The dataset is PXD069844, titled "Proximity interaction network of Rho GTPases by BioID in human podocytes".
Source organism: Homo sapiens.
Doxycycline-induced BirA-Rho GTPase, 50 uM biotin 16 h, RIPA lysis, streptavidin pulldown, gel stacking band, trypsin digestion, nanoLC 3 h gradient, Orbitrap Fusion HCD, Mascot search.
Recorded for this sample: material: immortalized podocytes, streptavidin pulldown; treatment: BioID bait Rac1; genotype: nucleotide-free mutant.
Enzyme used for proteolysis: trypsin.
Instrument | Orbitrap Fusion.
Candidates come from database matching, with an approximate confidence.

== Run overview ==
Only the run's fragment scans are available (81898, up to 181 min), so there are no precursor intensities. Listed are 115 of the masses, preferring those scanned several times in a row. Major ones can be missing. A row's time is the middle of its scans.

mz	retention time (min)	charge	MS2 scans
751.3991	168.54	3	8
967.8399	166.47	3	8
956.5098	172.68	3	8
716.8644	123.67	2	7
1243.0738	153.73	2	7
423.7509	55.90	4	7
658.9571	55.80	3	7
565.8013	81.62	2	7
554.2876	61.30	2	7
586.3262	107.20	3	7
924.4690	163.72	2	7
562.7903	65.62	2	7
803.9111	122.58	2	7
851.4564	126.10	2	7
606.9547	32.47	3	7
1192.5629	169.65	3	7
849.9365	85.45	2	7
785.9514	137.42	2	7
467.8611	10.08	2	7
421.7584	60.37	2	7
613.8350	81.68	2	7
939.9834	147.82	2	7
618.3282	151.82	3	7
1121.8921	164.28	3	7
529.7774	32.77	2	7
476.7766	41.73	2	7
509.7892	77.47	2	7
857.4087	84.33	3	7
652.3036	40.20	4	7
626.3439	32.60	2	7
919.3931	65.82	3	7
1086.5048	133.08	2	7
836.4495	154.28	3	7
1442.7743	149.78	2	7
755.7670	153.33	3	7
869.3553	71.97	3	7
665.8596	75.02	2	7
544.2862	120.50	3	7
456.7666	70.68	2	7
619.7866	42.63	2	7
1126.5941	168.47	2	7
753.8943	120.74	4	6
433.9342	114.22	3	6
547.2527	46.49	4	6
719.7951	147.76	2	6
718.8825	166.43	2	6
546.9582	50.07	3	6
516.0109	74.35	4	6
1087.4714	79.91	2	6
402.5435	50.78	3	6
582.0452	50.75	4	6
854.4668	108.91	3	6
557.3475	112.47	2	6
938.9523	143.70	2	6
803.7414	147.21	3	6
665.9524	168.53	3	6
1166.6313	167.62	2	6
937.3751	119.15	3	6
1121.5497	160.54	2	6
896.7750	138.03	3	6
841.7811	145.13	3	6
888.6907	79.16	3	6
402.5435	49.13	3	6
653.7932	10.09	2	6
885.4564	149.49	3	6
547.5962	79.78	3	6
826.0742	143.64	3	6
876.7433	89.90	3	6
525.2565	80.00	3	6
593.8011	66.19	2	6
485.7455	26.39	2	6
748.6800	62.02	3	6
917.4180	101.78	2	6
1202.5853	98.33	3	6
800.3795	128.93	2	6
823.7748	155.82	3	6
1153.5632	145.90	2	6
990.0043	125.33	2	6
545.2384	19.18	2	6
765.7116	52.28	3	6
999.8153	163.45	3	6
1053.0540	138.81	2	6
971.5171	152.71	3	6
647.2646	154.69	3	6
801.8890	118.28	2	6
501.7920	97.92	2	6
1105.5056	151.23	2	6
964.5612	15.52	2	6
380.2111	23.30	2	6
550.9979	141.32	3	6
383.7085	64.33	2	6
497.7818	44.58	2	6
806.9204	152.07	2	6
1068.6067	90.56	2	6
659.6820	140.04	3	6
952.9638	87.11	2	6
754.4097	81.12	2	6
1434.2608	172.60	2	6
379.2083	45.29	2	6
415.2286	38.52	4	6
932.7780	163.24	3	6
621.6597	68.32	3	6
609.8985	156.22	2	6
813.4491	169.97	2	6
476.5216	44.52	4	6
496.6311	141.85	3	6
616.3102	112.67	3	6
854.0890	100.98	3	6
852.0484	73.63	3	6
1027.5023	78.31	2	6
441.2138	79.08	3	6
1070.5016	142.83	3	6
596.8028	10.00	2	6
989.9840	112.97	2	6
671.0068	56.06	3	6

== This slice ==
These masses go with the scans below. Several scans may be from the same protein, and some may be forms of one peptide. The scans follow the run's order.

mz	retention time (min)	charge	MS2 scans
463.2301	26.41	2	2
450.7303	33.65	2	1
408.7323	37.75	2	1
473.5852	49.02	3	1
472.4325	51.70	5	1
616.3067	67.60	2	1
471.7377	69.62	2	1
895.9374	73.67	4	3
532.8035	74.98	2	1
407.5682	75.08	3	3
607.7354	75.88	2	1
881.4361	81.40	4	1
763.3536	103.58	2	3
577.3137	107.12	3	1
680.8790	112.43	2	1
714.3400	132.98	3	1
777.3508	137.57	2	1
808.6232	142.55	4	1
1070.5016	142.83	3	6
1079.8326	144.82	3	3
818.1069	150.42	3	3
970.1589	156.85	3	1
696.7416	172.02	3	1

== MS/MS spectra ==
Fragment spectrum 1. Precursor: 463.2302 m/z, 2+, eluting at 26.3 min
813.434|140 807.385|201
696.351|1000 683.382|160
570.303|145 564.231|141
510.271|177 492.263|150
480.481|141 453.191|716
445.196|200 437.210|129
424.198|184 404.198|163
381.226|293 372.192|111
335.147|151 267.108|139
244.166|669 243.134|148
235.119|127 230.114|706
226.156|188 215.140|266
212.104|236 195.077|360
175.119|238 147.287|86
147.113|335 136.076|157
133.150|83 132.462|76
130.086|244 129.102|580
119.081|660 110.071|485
Plausible peptides:
- TQWEHPK (very high, 99%)
Protein: WW domain-containing oxidoreductase (WWOX, Q9NZC7)
Peak labels: 110.071 = imm H; 129.102 = y1-18; 130.086 = y1-17; 147.113 = y1; 212.104 = b2-18; 226.156 = y2-18; 230.114 = b2; 235.119 = int HP; 244.166 = y2; 267.108 = int EH; 381.226 = y3; 404.198 = y6-17^2; 453.191 = int WEH; 492.263 = y4-18; 510.271 = y4; 696.351 = y5; 807.385 = y6-17

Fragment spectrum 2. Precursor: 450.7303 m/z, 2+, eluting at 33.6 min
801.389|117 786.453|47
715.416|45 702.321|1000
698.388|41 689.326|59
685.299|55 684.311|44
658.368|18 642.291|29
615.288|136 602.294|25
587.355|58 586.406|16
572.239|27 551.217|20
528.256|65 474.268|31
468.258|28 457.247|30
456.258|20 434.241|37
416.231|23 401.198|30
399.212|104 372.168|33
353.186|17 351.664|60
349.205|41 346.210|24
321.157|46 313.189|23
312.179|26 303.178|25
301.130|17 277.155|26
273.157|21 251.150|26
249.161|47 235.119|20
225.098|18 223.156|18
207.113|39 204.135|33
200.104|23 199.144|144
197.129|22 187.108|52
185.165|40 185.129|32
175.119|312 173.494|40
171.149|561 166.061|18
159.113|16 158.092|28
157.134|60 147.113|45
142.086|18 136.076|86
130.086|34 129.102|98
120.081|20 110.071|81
Plausible peptides:
- VVSSESHR (very high, 99%)
Protein: WW domain-containing oxidoreductase (WWOX, Q9NZC7)
Peak labels: 110.071 = imm H; 158.092 = y1-17; 159.113 = int VS-28; 171.149 = a2; 175.119 = y1; 187.108 = int VS; 199.144 = b2; 225.098 = int SH; 312.179 = y2; 351.664 = y6^2; 399.212 = y3; 401.198 = y7^2; 528.256 = y4; 615.288 = y5; 684.311 = y6-18; 685.299 = y6-17; 702.321 = y6; 801.389 = y7

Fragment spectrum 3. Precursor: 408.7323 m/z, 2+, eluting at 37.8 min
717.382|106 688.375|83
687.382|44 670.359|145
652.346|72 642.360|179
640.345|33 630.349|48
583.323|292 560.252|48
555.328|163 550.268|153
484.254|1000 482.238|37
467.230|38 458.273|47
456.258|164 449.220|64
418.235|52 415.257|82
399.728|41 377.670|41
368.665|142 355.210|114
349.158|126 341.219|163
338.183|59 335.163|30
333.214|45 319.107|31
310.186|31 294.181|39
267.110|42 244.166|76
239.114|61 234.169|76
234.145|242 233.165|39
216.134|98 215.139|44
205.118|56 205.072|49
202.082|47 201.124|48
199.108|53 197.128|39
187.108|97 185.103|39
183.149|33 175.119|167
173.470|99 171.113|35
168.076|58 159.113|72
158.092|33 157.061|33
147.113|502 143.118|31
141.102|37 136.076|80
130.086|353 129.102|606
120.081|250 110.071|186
Plausible peptides:
- [Formyl]-RGLEVSK (high, 85%)
Protein: Coronin-1B (CORO1B, Q9BR76)
Peak labels: 129.102 = y1-18; 130.086 = y1-17; 143.118 = int GL-28; 147.113 = y1; 159.113 = int VS-28; 171.113 = int GL; 185.103 = b1; 187.108 = int VS; 216.134 = y2-18; 234.145 = y2; 333.214 = y3; 338.183 = b3-17; 355.210 = b3; 399.728 = prec-18^2; 456.258 = a4; 467.230 = b4-17; 484.254 = b4; 555.328 = a5; 583.323 = b5; 642.360 = a6; 652.346 = b6-18; 670.359 = b6

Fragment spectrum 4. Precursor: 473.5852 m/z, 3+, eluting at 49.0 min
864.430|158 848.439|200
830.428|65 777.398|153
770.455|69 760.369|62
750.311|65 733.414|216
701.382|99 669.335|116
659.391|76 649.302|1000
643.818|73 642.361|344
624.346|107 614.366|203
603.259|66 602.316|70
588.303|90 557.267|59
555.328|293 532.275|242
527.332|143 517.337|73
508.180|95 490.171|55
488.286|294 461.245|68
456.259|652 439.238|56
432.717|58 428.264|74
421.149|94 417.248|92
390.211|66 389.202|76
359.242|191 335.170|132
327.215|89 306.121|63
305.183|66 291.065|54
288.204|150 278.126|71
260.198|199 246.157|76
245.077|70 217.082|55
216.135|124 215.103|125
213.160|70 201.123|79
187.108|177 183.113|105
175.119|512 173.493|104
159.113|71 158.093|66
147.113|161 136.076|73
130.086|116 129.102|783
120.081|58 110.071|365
Plausible peptides:
- RGLEVSKC[Carboxymethyl]EIAR (very high, 99%)
Protein: Coronin-1B (CORO1B, Q9BR76)
Peak labels: 158.093 = y1-17; 159.113 = int VS-28; 175.119 = y1; 187.108 = int VS; 216.135 = int SK; 246.157 = y2; 291.065 = int C[Carboxymethyl]E; 327.215 = b3; 359.242 = y3; 389.202 = y6^2; 428.264 = a4; 432.717 = y7^2; 456.259 = b4; 488.286 = y4; 527.332 = a5; 555.328 = b5; 614.366 = a6; 624.346 = b6-18; 642.361 = b6; 649.302 = y5; 760.369 = y6-17; 770.455 = b7; 777.398 = y6; 864.430 = y7

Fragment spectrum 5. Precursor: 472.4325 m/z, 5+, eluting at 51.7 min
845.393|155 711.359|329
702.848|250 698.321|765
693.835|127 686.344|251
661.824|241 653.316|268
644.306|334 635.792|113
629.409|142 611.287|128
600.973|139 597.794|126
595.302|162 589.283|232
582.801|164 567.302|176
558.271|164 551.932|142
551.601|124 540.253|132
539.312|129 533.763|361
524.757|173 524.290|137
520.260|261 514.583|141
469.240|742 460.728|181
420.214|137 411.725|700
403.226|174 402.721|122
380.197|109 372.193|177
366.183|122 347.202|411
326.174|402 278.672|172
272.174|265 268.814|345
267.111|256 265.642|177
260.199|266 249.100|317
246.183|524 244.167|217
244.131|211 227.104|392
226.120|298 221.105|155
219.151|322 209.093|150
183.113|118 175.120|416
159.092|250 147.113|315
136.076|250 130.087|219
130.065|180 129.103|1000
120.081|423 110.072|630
Plausible peptides:
- DKQWLEHVQQEDEHQRPR (very high, 99%)
Protein: Intersectin-1 (ITSN1, Q15811)
Peak labels: 110.072 = imm H; 159.092 = imm W; 175.120 = y1; 226.120 = b2-18; 227.104 = b2-17; 244.131 = b2; 249.100 = int EH-18; 267.111 = int EH; 272.174 = y2; 278.672 = y4^2; 347.202 = y5^2; 366.183 = int EHV; 372.193 = b3; 380.197 = int LEH; 402.721 = y6-18^2; 411.725 = y6^2; 460.728 = y7-17^2; 469.240 = y7^2; 520.260 = y12^3; 524.757 = y8-18^2; 533.763 = y8^2; 539.312 = y4-17; 558.271 = b4; 582.801 = b9^2; 589.283 = y9-17^2; 597.794 = y9^2; 600.973 = y14^3; 644.306 = b15^3; 653.316 = y10-17^2; 661.824 = y10^2; 702.848 = y11-17^2; 711.359 = y11^2

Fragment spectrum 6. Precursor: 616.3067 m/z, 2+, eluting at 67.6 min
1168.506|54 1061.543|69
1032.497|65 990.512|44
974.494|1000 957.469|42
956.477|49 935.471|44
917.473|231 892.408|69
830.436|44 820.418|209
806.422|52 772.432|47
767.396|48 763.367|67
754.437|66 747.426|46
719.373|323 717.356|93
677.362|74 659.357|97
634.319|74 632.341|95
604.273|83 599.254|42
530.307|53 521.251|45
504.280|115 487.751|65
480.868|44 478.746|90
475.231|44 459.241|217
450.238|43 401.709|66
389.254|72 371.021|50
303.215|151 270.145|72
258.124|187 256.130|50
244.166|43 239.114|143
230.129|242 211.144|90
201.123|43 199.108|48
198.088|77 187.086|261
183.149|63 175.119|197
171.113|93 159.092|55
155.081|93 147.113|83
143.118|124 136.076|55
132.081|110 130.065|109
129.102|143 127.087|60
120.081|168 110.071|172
Plausible peptides:
- AWGPTSQDTIR (very high, 99%)
Protein: UBX domain-containing protein 6 (UBXN6, Q9BZV1)
Peak labels: 127.087 = int GP-28; 155.081 = int GP; 159.092 = imm W; 171.113 = int PT-28; 175.119 = y1; 199.108 = int PT; 230.129 = a2; 256.130 = int GPT; 258.124 = b2; 389.254 = y3; 401.709 = y7-18^2; 450.238 = y8-18^2; 459.241 = y8^2; 478.746 = y9-18^2; 487.751 = y9^2; 504.280 = y4; 632.341 = y5; 719.373 = y6; 820.418 = y7; 917.473 = y8; 956.477 = y9-18; 957.469 = y9-17; 974.494 = y9
Further peaks fit a co-eluting peptide: HTPLVEFEEEESDKR, charge 3, m/z 615.63; its peaks: 239.114 = b2; 303.215 = y2; 634.319 = y5; 677.362 = b6; 763.367 = y6; 892.408 = y7

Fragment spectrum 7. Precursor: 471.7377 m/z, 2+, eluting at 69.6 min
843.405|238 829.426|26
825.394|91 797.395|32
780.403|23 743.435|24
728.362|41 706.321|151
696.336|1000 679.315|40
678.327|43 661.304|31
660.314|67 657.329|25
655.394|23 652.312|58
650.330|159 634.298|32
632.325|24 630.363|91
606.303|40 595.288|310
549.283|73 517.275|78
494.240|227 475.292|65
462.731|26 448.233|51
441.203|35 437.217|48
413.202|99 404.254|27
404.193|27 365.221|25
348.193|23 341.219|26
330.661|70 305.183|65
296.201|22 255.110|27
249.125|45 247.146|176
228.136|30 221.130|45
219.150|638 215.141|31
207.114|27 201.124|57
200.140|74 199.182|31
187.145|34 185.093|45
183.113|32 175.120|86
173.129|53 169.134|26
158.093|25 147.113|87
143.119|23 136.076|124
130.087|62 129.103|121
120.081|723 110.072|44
Plausible peptides:
- VFTTGFS[Formyl]R (high, 90%)
Protein: Coronin-1B (CORO1B, Q9BR76) (or a close relative)
Peak labels: 120.081 = imm F; 158.093 = y1-17; 175.120 = y1; 219.150 = a2; 221.130 = int FT-28; 247.146 = b2; 249.125 = int FT; 348.193 = b3; 413.202 = y7-18^2; 437.217 = y3; 462.731 = prec-18^2; 494.240 = y4; 595.288 = y5; 678.327 = y6-18; 679.315 = y6-17; 696.336 = y6; 825.394 = y7-18; 843.405 = y7

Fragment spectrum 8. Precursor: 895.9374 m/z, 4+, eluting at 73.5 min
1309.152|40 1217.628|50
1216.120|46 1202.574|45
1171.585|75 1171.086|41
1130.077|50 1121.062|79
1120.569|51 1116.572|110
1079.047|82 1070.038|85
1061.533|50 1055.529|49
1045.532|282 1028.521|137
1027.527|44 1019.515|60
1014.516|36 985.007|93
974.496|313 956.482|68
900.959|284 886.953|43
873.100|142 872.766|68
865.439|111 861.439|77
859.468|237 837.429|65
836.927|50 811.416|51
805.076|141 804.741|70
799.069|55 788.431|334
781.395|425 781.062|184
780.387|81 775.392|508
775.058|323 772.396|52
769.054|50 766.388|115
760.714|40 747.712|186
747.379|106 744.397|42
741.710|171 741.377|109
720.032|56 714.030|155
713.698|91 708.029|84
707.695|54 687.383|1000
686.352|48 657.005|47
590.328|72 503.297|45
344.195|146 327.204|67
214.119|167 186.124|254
Plausible peptides: unknown

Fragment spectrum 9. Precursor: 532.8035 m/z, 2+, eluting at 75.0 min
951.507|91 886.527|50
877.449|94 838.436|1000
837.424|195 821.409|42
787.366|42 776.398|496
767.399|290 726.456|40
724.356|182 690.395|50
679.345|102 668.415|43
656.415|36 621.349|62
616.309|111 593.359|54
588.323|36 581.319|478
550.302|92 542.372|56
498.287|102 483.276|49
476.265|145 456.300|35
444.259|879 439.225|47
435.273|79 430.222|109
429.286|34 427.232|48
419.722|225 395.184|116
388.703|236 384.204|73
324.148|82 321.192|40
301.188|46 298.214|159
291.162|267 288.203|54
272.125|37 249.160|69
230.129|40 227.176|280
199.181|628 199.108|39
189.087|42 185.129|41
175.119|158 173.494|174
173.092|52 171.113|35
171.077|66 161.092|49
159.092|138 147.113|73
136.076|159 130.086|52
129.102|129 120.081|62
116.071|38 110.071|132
Plausible peptides:
- IIAWHPTAR (very high, 99%)
Protein: Coronin-1B (CORO1B, Q9BR76)
Peak labels: 110.071 = imm H; 159.092 = imm W; 171.113 = int PT-28; 173.092 = int TA; 175.119 = y1; 185.129 = int IA; 199.108 = int PT; 199.181 = a2; 227.176 = b2; 291.162 = y5^2; 298.214 = b3; 324.148 = int WH; 384.204 = y6^2; 395.184 = int AWH; 419.722 = y7^2; 427.232 = y4-17; 444.259 = y4; 476.265 = y8^2; 581.319 = y5; 593.359 = a5; 621.349 = b5; 767.399 = y6; 821.409 = y7-17; 838.436 = y7; 951.507 = y8

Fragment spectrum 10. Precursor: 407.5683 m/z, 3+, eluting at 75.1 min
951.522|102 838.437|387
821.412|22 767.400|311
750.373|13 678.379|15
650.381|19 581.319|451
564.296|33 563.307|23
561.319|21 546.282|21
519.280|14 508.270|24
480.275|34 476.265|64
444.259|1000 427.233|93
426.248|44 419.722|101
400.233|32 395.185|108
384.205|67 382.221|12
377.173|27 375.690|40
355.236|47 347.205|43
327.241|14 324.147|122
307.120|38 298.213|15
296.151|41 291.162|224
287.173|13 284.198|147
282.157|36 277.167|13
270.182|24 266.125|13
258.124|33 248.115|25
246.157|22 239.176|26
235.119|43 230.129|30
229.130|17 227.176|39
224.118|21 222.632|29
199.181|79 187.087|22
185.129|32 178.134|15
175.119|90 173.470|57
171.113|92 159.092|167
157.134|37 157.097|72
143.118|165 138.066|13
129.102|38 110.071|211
Against scan 9, this peptide measures about 156.09 Da heavier. Recurring here: scan 9's y5, y5^2, y6, y6^2, y7, y7^2, y8 and y8^2.
Plausible peptides:
- VGIIAWHPTAR (very high, 99%)
Protein: Coronin-1B (CORO1B, Q9BR76)
Peak labels: 110.071 = imm H; 129.102 = a2; 143.118 = int GI-28; 157.097 = b2; 157.134 = int IA-28; 159.092 = imm W; 171.113 = int GI; 175.119 = y1; 185.129 = int IA; 199.181 = int II-28; 222.632 = y4^2; 227.176 = int II; 229.130 = y2-17; 230.129 = int AW-28; 235.119 = int HP; 246.157 = y2; 258.124 = int AW; 270.182 = b3; 282.157 = y5-18^2; 284.198 = int GII; 291.162 = y5^2; 296.151 = int WH-28; 298.213 = int IIA; 324.147 = int WH; 347.205 = y3; 355.236 = int GIIA; 375.690 = y6-17^2; 384.205 = y6^2; 395.185 = int AWH; 419.722 = y7^2; 426.248 = y4-18; 427.233 = y4-17; 444.259 = y4; 476.265 = y8^2; 508.270 = int IAWH; 561.319 = y10^2; 563.307 = y5-18; 564.296 = y5-17; 581.319 = y5; 750.373 = y6-17; 767.400 = y6; 821.412 = y7-17; 838.437 = y7; 951.522 = y8

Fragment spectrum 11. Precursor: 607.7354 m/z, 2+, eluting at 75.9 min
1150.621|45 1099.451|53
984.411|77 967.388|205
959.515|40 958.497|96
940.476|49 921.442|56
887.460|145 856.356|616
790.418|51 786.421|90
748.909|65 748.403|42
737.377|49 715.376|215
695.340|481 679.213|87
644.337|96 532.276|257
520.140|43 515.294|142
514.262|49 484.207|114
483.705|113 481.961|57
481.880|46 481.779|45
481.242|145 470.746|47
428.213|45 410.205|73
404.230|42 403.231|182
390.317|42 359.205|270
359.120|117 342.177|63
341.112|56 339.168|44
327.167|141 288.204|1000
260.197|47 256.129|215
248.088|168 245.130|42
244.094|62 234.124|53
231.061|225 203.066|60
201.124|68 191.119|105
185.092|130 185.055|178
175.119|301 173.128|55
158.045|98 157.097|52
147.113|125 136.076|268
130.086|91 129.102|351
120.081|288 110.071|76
Plausible peptides:
- N[Deamidated]DQC[Carboxymethyl]YEDIR (very high, 98%)
Protein: Coronin-1B (CORO1B, Q9BR76)
Peak labels: 136.076 = imm Y; 175.119 = y1; 203.066 = a2; 231.061 = b2; 244.094 = int DQ; 288.204 = y2; 339.168 = y5-18^2; 341.112 = b3-18; 359.120 = b3; 403.231 = y3; 483.705 = y7-18^2; 484.207 = y7-18^2 isotope; 514.262 = y4-18; 520.140 = b4; 532.276 = y4; 695.340 = y5; 856.356 = y6; 967.388 = y7-17; 984.411 = y7; 1099.451 = y8

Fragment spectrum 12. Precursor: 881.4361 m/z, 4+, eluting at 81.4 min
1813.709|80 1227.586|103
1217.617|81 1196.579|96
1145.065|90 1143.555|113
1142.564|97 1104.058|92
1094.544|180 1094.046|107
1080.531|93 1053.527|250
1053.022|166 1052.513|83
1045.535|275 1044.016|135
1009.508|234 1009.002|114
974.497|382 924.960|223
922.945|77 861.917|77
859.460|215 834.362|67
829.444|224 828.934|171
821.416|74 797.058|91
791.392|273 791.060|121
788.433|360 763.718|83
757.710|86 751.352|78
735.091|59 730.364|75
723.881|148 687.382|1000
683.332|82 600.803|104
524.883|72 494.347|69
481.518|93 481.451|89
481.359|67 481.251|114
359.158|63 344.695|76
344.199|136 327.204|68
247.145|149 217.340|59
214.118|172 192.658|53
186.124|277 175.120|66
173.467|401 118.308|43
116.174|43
Plausible peptides:
- NVLSDSRPAMAPGSSHLGAPASTTTAADATPSGSLAR (high, 90%)
Protein: Coronin-1B (CORO1B, Q9BR76)
Peak labels: 175.120 = y1; 186.124 = a2; 214.118 = b2; 327.204 = b3; 344.199 = y7^2; 359.158 = int TAAD; 600.803 = y13-17^2; 683.332 = b14-18^2; 687.382 = y7; 788.433 = y8; 859.460 = y9; 924.960 = b19^2; 974.497 = y10; 1009.002 = b21^2; 1009.508 = b21^2 isotope; 1044.016 = b22-17^2; 1045.535 = y11; 1052.513 = b22^2; 1053.022 = b22^2 isotope; 1053.527 = b10-18; 1094.046 = b23-18^2; 1094.544 = b23-17^2; 1142.564 = b11; 1145.065 = b24-17^2; 1217.617 = y13

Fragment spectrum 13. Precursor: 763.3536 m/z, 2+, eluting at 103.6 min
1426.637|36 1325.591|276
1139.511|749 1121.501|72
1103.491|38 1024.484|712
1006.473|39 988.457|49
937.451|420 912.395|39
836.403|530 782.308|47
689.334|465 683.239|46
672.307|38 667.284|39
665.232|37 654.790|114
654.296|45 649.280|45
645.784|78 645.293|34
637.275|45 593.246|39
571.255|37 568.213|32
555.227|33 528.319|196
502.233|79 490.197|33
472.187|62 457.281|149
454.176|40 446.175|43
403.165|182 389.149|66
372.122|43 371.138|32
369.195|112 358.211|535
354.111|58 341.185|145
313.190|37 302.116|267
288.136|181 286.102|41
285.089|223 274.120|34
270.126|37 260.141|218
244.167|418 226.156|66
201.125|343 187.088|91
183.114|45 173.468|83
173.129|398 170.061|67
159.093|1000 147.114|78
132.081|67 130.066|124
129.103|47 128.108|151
Plausible peptides:
- VTWDSTFC[Carboxymethyl]AVNPK (very high, 99%)
Protein: Coronin-1B (CORO1B, Q9BR76)
Peak labels: 129.103 = y1-18; 147.114 = y1; 159.093 = imm W; 173.129 = a2; 183.114 = b2-18; 201.125 = b2; 226.156 = y2-18; 244.167 = y2; 260.141 = int TW-28; 270.126 = int TW-18; 274.120 = int WD-28; 288.136 = int TW; 302.116 = int WD; 341.185 = y3-17; 358.211 = y3; 369.195 = b3-18; 371.138 = int WDS-18; 389.149 = int WDS; 403.165 = int TWD; 446.175 = int C[Carboxymethyl]AVN; 457.281 = y4; 490.197 = int TWDS; 502.233 = b4; 528.319 = y5; 571.255 = b5-18; 654.296 = y11-18^2; 654.790 = y11-17^2; 672.307 = b6-18; 689.334 = y6; 836.403 = y7; 937.451 = y8; 1006.473 = y9-18; 1024.484 = y9; 1121.501 = y10-18; 1139.511 = y10; 1325.591 = y11; 1426.637 = y12

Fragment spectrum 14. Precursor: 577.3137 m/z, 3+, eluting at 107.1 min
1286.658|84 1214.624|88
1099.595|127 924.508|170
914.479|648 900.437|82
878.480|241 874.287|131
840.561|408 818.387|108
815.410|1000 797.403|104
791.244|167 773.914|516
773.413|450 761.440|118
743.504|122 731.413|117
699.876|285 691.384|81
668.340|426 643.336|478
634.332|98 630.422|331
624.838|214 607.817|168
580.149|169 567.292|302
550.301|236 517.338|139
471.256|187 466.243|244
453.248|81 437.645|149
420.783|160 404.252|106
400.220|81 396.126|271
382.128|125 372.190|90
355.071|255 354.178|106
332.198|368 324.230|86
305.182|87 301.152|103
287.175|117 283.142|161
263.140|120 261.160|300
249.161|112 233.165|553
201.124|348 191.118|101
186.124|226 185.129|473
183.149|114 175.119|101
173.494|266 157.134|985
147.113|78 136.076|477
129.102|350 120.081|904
Plausible peptides:
- AIFLADGKVFTTGFSR (very high, 99%)
Protein: Coronin-1B (CORO1B, Q9BR76)
Peak labels: 120.081 = imm F; 157.134 = a2; 175.119 = y1; 185.129 = b2; 186.124 = int GK; 233.165 = int IF-28; 261.160 = int IF; 301.152 = int DGK; 332.198 = b3; 372.190 = int ADGK; 400.220 = b8-17^2; 466.243 = y4; 550.301 = y10^2; 567.292 = y5; 607.817 = y11^2; 634.332 = y12-18^2; 643.336 = y12^2; 668.340 = y6; 699.876 = y13^2; 773.413 = y14^2; 773.914 = y14^2 isotope; 797.403 = y7-18; 815.410 = y7; 914.479 = y8; 1099.595 = y10; 1214.624 = y11

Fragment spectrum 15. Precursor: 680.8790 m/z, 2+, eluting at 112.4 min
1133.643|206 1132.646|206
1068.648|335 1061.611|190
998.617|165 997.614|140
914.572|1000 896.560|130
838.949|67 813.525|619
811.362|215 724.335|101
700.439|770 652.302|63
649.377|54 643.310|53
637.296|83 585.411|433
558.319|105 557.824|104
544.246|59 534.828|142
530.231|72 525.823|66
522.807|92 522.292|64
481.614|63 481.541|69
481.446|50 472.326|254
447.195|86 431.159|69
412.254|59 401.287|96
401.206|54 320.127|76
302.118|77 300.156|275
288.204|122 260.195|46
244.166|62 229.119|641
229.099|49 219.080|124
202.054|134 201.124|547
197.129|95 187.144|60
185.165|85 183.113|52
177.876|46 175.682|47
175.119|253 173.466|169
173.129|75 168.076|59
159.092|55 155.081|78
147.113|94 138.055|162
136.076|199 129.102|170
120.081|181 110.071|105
Plausible peptides:
- VEAM[Oxidation]TLDLALLR (very high, 99%)
Protein: WW domain-containing oxidoreductase (WWOX, Q9NZC7)
Peak labels: 175.119 = y1; 201.124 = a2; 219.080 = int AM[Oxidation]; 229.119 = b2; 288.204 = y2; 300.156 = b3; 302.118 = int AM[Oxidation]T-18; 320.127 = int AM[Oxidation]T; 401.287 = y3; 447.195 = b4; 472.326 = y4; 530.231 = b5-18; 557.824 = y10-18^2; 558.319 = y10-17^2; 585.411 = y5; 643.310 = b6-18; 700.439 = y6; 813.525 = y7; 896.560 = y8-18; 914.572 = y8; 997.614 = y9-64; 998.617 = y9-64 isotope; 1061.611 = y9; 1068.648 = y10-64; 1132.646 = y10; 1133.643 = y10 isotope

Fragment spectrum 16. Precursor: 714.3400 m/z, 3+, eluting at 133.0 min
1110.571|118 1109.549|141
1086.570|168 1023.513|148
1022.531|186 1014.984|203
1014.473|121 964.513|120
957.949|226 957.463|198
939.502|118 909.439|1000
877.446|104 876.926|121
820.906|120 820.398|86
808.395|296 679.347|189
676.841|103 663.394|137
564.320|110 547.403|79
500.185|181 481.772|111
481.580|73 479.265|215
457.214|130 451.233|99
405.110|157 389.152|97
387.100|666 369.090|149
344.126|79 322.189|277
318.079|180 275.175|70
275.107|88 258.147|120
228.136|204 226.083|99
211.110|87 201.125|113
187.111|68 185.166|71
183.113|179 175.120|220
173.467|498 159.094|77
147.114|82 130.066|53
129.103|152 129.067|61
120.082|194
Plausible peptides:
- INC[Carboxymethyl]LEGTHEFFEAIGFQK (very high, 99%)
Protein: UBX domain-containing protein 6 (UBXN6, Q9BZV1)
Peak labels: 120.082 = imm F; 129.103 = y1-18; 147.114 = y1; 211.110 = b2-17; 228.136 = b2; 258.147 = y2-17; 275.175 = y2; 389.152 = b3; 479.265 = y4; 663.394 = y6; 676.841 = y11^2; 820.398 = y14^2; 820.906 = y14^2 isotope; 939.502 = y8; 1014.473 = y17^2; 1086.570 = y9

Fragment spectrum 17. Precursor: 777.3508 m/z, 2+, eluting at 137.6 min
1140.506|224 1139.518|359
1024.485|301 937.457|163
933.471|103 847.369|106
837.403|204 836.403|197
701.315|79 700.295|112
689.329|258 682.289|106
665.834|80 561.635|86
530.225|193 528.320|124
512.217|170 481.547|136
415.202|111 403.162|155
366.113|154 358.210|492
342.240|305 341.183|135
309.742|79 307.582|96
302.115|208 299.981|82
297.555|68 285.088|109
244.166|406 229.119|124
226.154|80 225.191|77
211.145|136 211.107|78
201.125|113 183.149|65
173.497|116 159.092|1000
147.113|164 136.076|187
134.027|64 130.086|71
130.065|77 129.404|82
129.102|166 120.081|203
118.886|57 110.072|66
Against scan 13, this peptide measures about 27.99 Da heavier. The peaks in common include that scan's y2, y3, y5, y6, y7, y8, y9 and y10. Shifted by that mass: scan 13's b2 to 229.119, b4 to 530.225.
Plausible peptides:
- [Formyl]-VTWDSTFC[Carboxymethyl]AVNPK (high, 85%)
Protein: Coronin-1B (CORO1B, Q9BR76)
Peak labels: 120.081 = imm F; 129.102 = y1-18; 130.086 = y1-17; 147.113 = y1; 159.092 = imm W; 201.125 = a2; 211.107 = b2-18; 226.154 = y2-18; 229.119 = b2; 244.166 = y2; 302.115 = int WD; 341.183 = y3-17; 358.210 = y3; 403.162 = int TWD; 415.202 = b3; 512.217 = b4-18; 528.320 = y5; 530.225 = b4; 689.329 = y6; 700.295 = b6-18; 836.403 = y7; 837.403 = y7 isotope; 847.369 = b7-18; 937.457 = y8; 1024.485 = y9; 1139.518 = y10

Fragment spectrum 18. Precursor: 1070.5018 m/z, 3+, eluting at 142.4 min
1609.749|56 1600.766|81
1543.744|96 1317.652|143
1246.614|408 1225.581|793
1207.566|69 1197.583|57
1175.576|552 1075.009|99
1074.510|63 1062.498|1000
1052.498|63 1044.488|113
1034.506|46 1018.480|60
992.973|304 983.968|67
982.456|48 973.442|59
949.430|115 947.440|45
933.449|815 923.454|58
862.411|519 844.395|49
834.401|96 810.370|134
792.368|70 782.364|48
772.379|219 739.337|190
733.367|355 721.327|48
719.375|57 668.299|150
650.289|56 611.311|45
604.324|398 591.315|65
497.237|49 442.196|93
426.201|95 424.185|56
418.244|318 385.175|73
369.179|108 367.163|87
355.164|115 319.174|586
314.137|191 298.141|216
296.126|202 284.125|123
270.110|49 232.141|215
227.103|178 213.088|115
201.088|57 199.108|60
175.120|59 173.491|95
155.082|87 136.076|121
Plausible peptides:
- KSDLFQDDLYPDTAGPEAALEAEEWVSGR (very high, 99%)
Protein: Coronin-1B (CORO1B, Q9BR76)
Peak labels: 136.076 = imm Y; 155.082 = int GP; 175.120 = y1; 199.108 = b2-17; 201.088 = int EA; 213.088 = int PD; 227.103 = int PE; 232.141 = y2; 284.125 = int GPE; 298.141 = int PEA; 314.137 = b3-17; 319.174 = y3; 355.164 = int AGPE; 369.179 = int PEAA; 385.175 = int PDTA; 418.244 = y4; 442.196 = int PDTAG; 591.315 = b5; 604.324 = y5; 611.311 = int PEAALE; 719.375 = b6; 733.367 = y6; 772.379 = y14^2; 792.368 = y15-17^2; 834.401 = b7; 844.395 = y7-18; 862.411 = y7; 933.449 = y8; 949.430 = b8; 973.442 = b18-18^2; 982.456 = b18^2; 983.968 = y19-18^2; 992.973 = y19^2; 1074.510 = b20^2; 1075.009 = b20^2 isotope; 1175.576 = y10; 1197.583 = a10; 1207.566 = b10-18; 1225.581 = b10; 1246.614 = y11; 1317.652 = y12; 1543.744 = y14; 1600.766 = y15; 1609.749 = b14

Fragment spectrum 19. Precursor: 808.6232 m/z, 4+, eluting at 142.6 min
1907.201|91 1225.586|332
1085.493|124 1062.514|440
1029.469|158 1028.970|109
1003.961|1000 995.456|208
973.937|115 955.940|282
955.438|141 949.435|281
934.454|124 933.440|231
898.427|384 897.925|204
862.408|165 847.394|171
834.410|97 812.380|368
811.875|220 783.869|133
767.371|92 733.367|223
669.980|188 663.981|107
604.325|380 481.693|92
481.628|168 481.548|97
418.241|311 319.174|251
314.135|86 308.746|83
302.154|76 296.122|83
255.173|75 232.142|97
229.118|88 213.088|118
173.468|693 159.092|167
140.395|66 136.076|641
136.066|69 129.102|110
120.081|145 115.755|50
Compared with scan 18, the neutral mass is about 21.98 Da heavier. Shared peaks include that scan's b10, y2, y3, y4, y5, y6, y7 and y8. Shifted by that mass, divided by the ion's charge: scan 18's b20^2 to 1085.493, y19^2 to 1003.961.
Plausible peptides:
- KSDLFQDDLYPDTAGPEAALEAEEWVSGR + a sodium ion in place of a proton (+21.982 Da) (site open) (high, 90%)
Protein: Coronin-1B (CORO1B, Q9BR76)
Peak labels: 120.081 = imm F; 136.076 = imm Y; 159.092 = imm W; 213.088 = int PD; 229.118 = int DL; 232.142 = y2; 314.135 = b3-17; 319.174 = y3; 418.241 = y4; 604.325 = y5; 733.367 = y6; 811.875 = y15^2; 812.380 = y15^2 isotope; 834.410 = b7; 847.394 = y16^2; 862.408 = y7; 897.925 = y17^2; 898.427 = y17^2 isotope; 933.440 = y8; 949.435 = b8; 955.438 = y18^2; 955.940 = y18^2 isotope; 995.456 = y19-17^2; 1003.961 = y19^2; 1028.970 = b19^2; 1029.469 = b19^2 isotope; 1062.514 = b9; 1085.493 = b20^2; 1225.586 = b10

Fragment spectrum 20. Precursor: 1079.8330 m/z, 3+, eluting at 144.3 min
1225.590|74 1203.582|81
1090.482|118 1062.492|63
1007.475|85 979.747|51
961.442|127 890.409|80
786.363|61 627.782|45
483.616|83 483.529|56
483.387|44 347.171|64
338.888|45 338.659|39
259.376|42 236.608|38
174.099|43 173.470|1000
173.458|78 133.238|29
Plausible peptides:
- KSDLFQDDLYPDTAGPEAALEAEEWVS[Formyl]GR (low, 40%)
Protein: Coronin-1B (CORO1B, Q9BR76), if the peptide is right
Peak labels: 347.171 = y3; 786.363 = y14^2; 890.409 = y7; 961.442 = y8; 1062.492 = b9; 1090.482 = y9; 1203.582 = y10; 1225.590 = b10

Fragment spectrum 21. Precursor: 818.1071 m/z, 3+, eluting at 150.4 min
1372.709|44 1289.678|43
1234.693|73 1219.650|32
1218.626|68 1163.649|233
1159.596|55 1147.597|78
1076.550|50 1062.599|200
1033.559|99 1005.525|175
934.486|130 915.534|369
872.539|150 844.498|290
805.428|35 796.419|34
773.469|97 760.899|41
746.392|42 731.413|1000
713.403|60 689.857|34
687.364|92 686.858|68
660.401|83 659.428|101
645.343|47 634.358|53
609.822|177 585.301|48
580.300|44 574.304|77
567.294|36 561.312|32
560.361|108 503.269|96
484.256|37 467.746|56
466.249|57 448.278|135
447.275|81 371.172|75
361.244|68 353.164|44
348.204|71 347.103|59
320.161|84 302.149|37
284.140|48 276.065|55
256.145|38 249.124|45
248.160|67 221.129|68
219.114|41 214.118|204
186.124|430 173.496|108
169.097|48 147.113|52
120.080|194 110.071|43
Plausible peptides:
- NVPLHVLVC[Carboxymethyl]NAATFALPWSLTK (very high, 99%)
Protein: WW domain-containing oxidoreductase (WWOX, Q9NZC7)
Peak labels: 110.071 = imm H; 120.080 = imm F; 147.113 = y1; 186.124 = a2; 214.118 = b2; 219.114 = int FA; 221.129 = int TF-28; 248.160 = y2; 249.124 = int TF; 256.145 = int PW-28; 276.065 = int C[Carboxymethyl]N; 284.140 = int PW; 302.149 = int ATF-18; 320.161 = int ATF; 347.103 = int C[Carboxymethyl]NA; 348.204 = int PLH; 353.164 = int PWS-18; 361.244 = y3; 371.172 = int PWS; 447.275 = int VPLH; 448.278 = y4; 484.256 = int LPWS; 560.361 = int PLHVL; 561.312 = b5; 574.304 = b10^2; 609.822 = b11^2; 634.358 = y5; 645.343 = b12^2; 659.428 = int PLHVLV; 686.858 = b13-18^2; 687.364 = b13-18^2 isotope; 713.403 = y6-18; 731.413 = y6; 773.469 = b7; 844.498 = y7; 872.539 = b8; 915.534 = y8; 1033.559 = b9; 1062.599 = y9; 1147.597 = b10; 1163.649 = y10; 1218.626 = b11; 1234.693 = y11; 1289.678 = b12; 1372.709 = b13-18

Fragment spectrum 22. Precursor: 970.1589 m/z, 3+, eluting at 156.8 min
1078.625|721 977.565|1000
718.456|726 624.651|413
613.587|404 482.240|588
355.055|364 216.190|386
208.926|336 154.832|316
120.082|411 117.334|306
Plausible peptides:
- LLC[Carboxymethyl]SITGGTSPAQWEDITGTTPLTFIK (low, 60%)
Protein: Ankyrin-3 (ANK3, Q12955), if the peptide is right
Peak labels: 120.082 = imm F; 718.456 = y6; 977.565 = y9; 1078.625 = y10

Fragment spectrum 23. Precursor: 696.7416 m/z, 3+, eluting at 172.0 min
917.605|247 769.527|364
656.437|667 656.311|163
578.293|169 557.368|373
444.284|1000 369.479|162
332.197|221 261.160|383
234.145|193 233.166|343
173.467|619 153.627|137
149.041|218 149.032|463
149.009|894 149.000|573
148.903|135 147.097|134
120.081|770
Plausible peptides:
- FLAVIVEASGGGAFLVLPLSK (high, 90%)
Protein: Coronin-1B (CORO1B, Q9BR76)
Peak labels: 120.081 = imm F; 233.166 = a2; 234.145 = y2; 261.160 = b2; 332.197 = b3; 444.284 = y4; 557.368 = y5; 656.437 = y6; 769.527 = y7

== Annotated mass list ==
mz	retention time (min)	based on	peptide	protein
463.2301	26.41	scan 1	TQWEHPK	WWOX
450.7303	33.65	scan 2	VVSSESHR	WWOX
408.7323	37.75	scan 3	[Formyl]-RGLEVSK	CORO1B
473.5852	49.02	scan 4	RGLEVSKC[Carboxymethyl]EIAR	CORO1B
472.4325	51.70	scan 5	DKQWLEHVQQEDEHQRPR	ITSN1
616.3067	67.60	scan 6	AWGPTSQDTIR	UBXN6
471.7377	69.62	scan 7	VFTTGFS[Formyl]R	CORO1B (or a close relative)
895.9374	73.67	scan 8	unknown	-
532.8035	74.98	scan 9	IIAWHPTAR	CORO1B
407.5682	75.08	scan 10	VGIIAWHPTAR	CORO1B
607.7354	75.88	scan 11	N[Deamidated]DQC[Carboxymethyl]YEDIR	CORO1B
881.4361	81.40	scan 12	NVLSDSRPAMAPGSSHLGAPASTTTAADATPSGSLAR	CORO1B
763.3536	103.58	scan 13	VTWDSTFC[Carboxymethyl]AVNPK	CORO1B
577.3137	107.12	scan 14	AIFLADGKVFTTGFSR	CORO1B
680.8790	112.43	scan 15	VEAM[Oxidation]TLDLALLR	WWOX
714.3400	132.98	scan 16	INC[Carboxymethyl]LEGTHEFFEAIGFQK	UBXN6
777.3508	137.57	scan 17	[Formyl]-VTWDSTFC[Carboxymethyl]AVNPK	CORO1B
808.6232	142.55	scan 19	KSDLFQDDLYPDTAGPEAALEAEEWVSGR, carrying a sodium ion in place of a proton (+21.982 Da) at an undetermined site	CORO1B
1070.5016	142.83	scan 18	KSDLFQDDLYPDTAGPEAALEAEEWVSGR	CORO1B
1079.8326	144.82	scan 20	KSDLFQDDLYPDTAGPEAALEAEEWVS[Formyl]GR (only a guess)	CORO1B, if the peptide is right
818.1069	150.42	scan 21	NVPLHVLVC[Carboxymethyl]NAATFALPWSLTK	WWOX
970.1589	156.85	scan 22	LLC[Carboxymethyl]SITGGTSPAQWEDITGTTPLTFIK (uncertain)	ANK3, if the peptide is right
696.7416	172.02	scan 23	FLAVIVEASGGGAFLVLPLSK	CORO1B

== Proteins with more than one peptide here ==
- Scans 1, 2, 15 and 21: 4 peptides of WW domain-containing oxidoreductase (WWOX, Q9NZC7). These scans cover residues 42-48, 177-188, 201-222 and 257-264 of its 414 residues.
- Scans 3, 4, 7, 9, 10, 11, 12, 13, 14, 17, 18, 19 and 23: 11 peptides of Coronin-1B (CORO1B, Q9BR76). These scans cover residues 22-30, 34-67, 135-145, 226-241, 325-336, 355-383 and 410-446 of its 489 residues. 1 of the peptides could also come from a close relative. Scan 20 may belong here too.
- Scans 6 and 16: 2 peptides of UBX domain-containing protein 6 (UBXN6, Q9BZV1). These scans cover residues 70-80 and 208-225 of its 441 residues.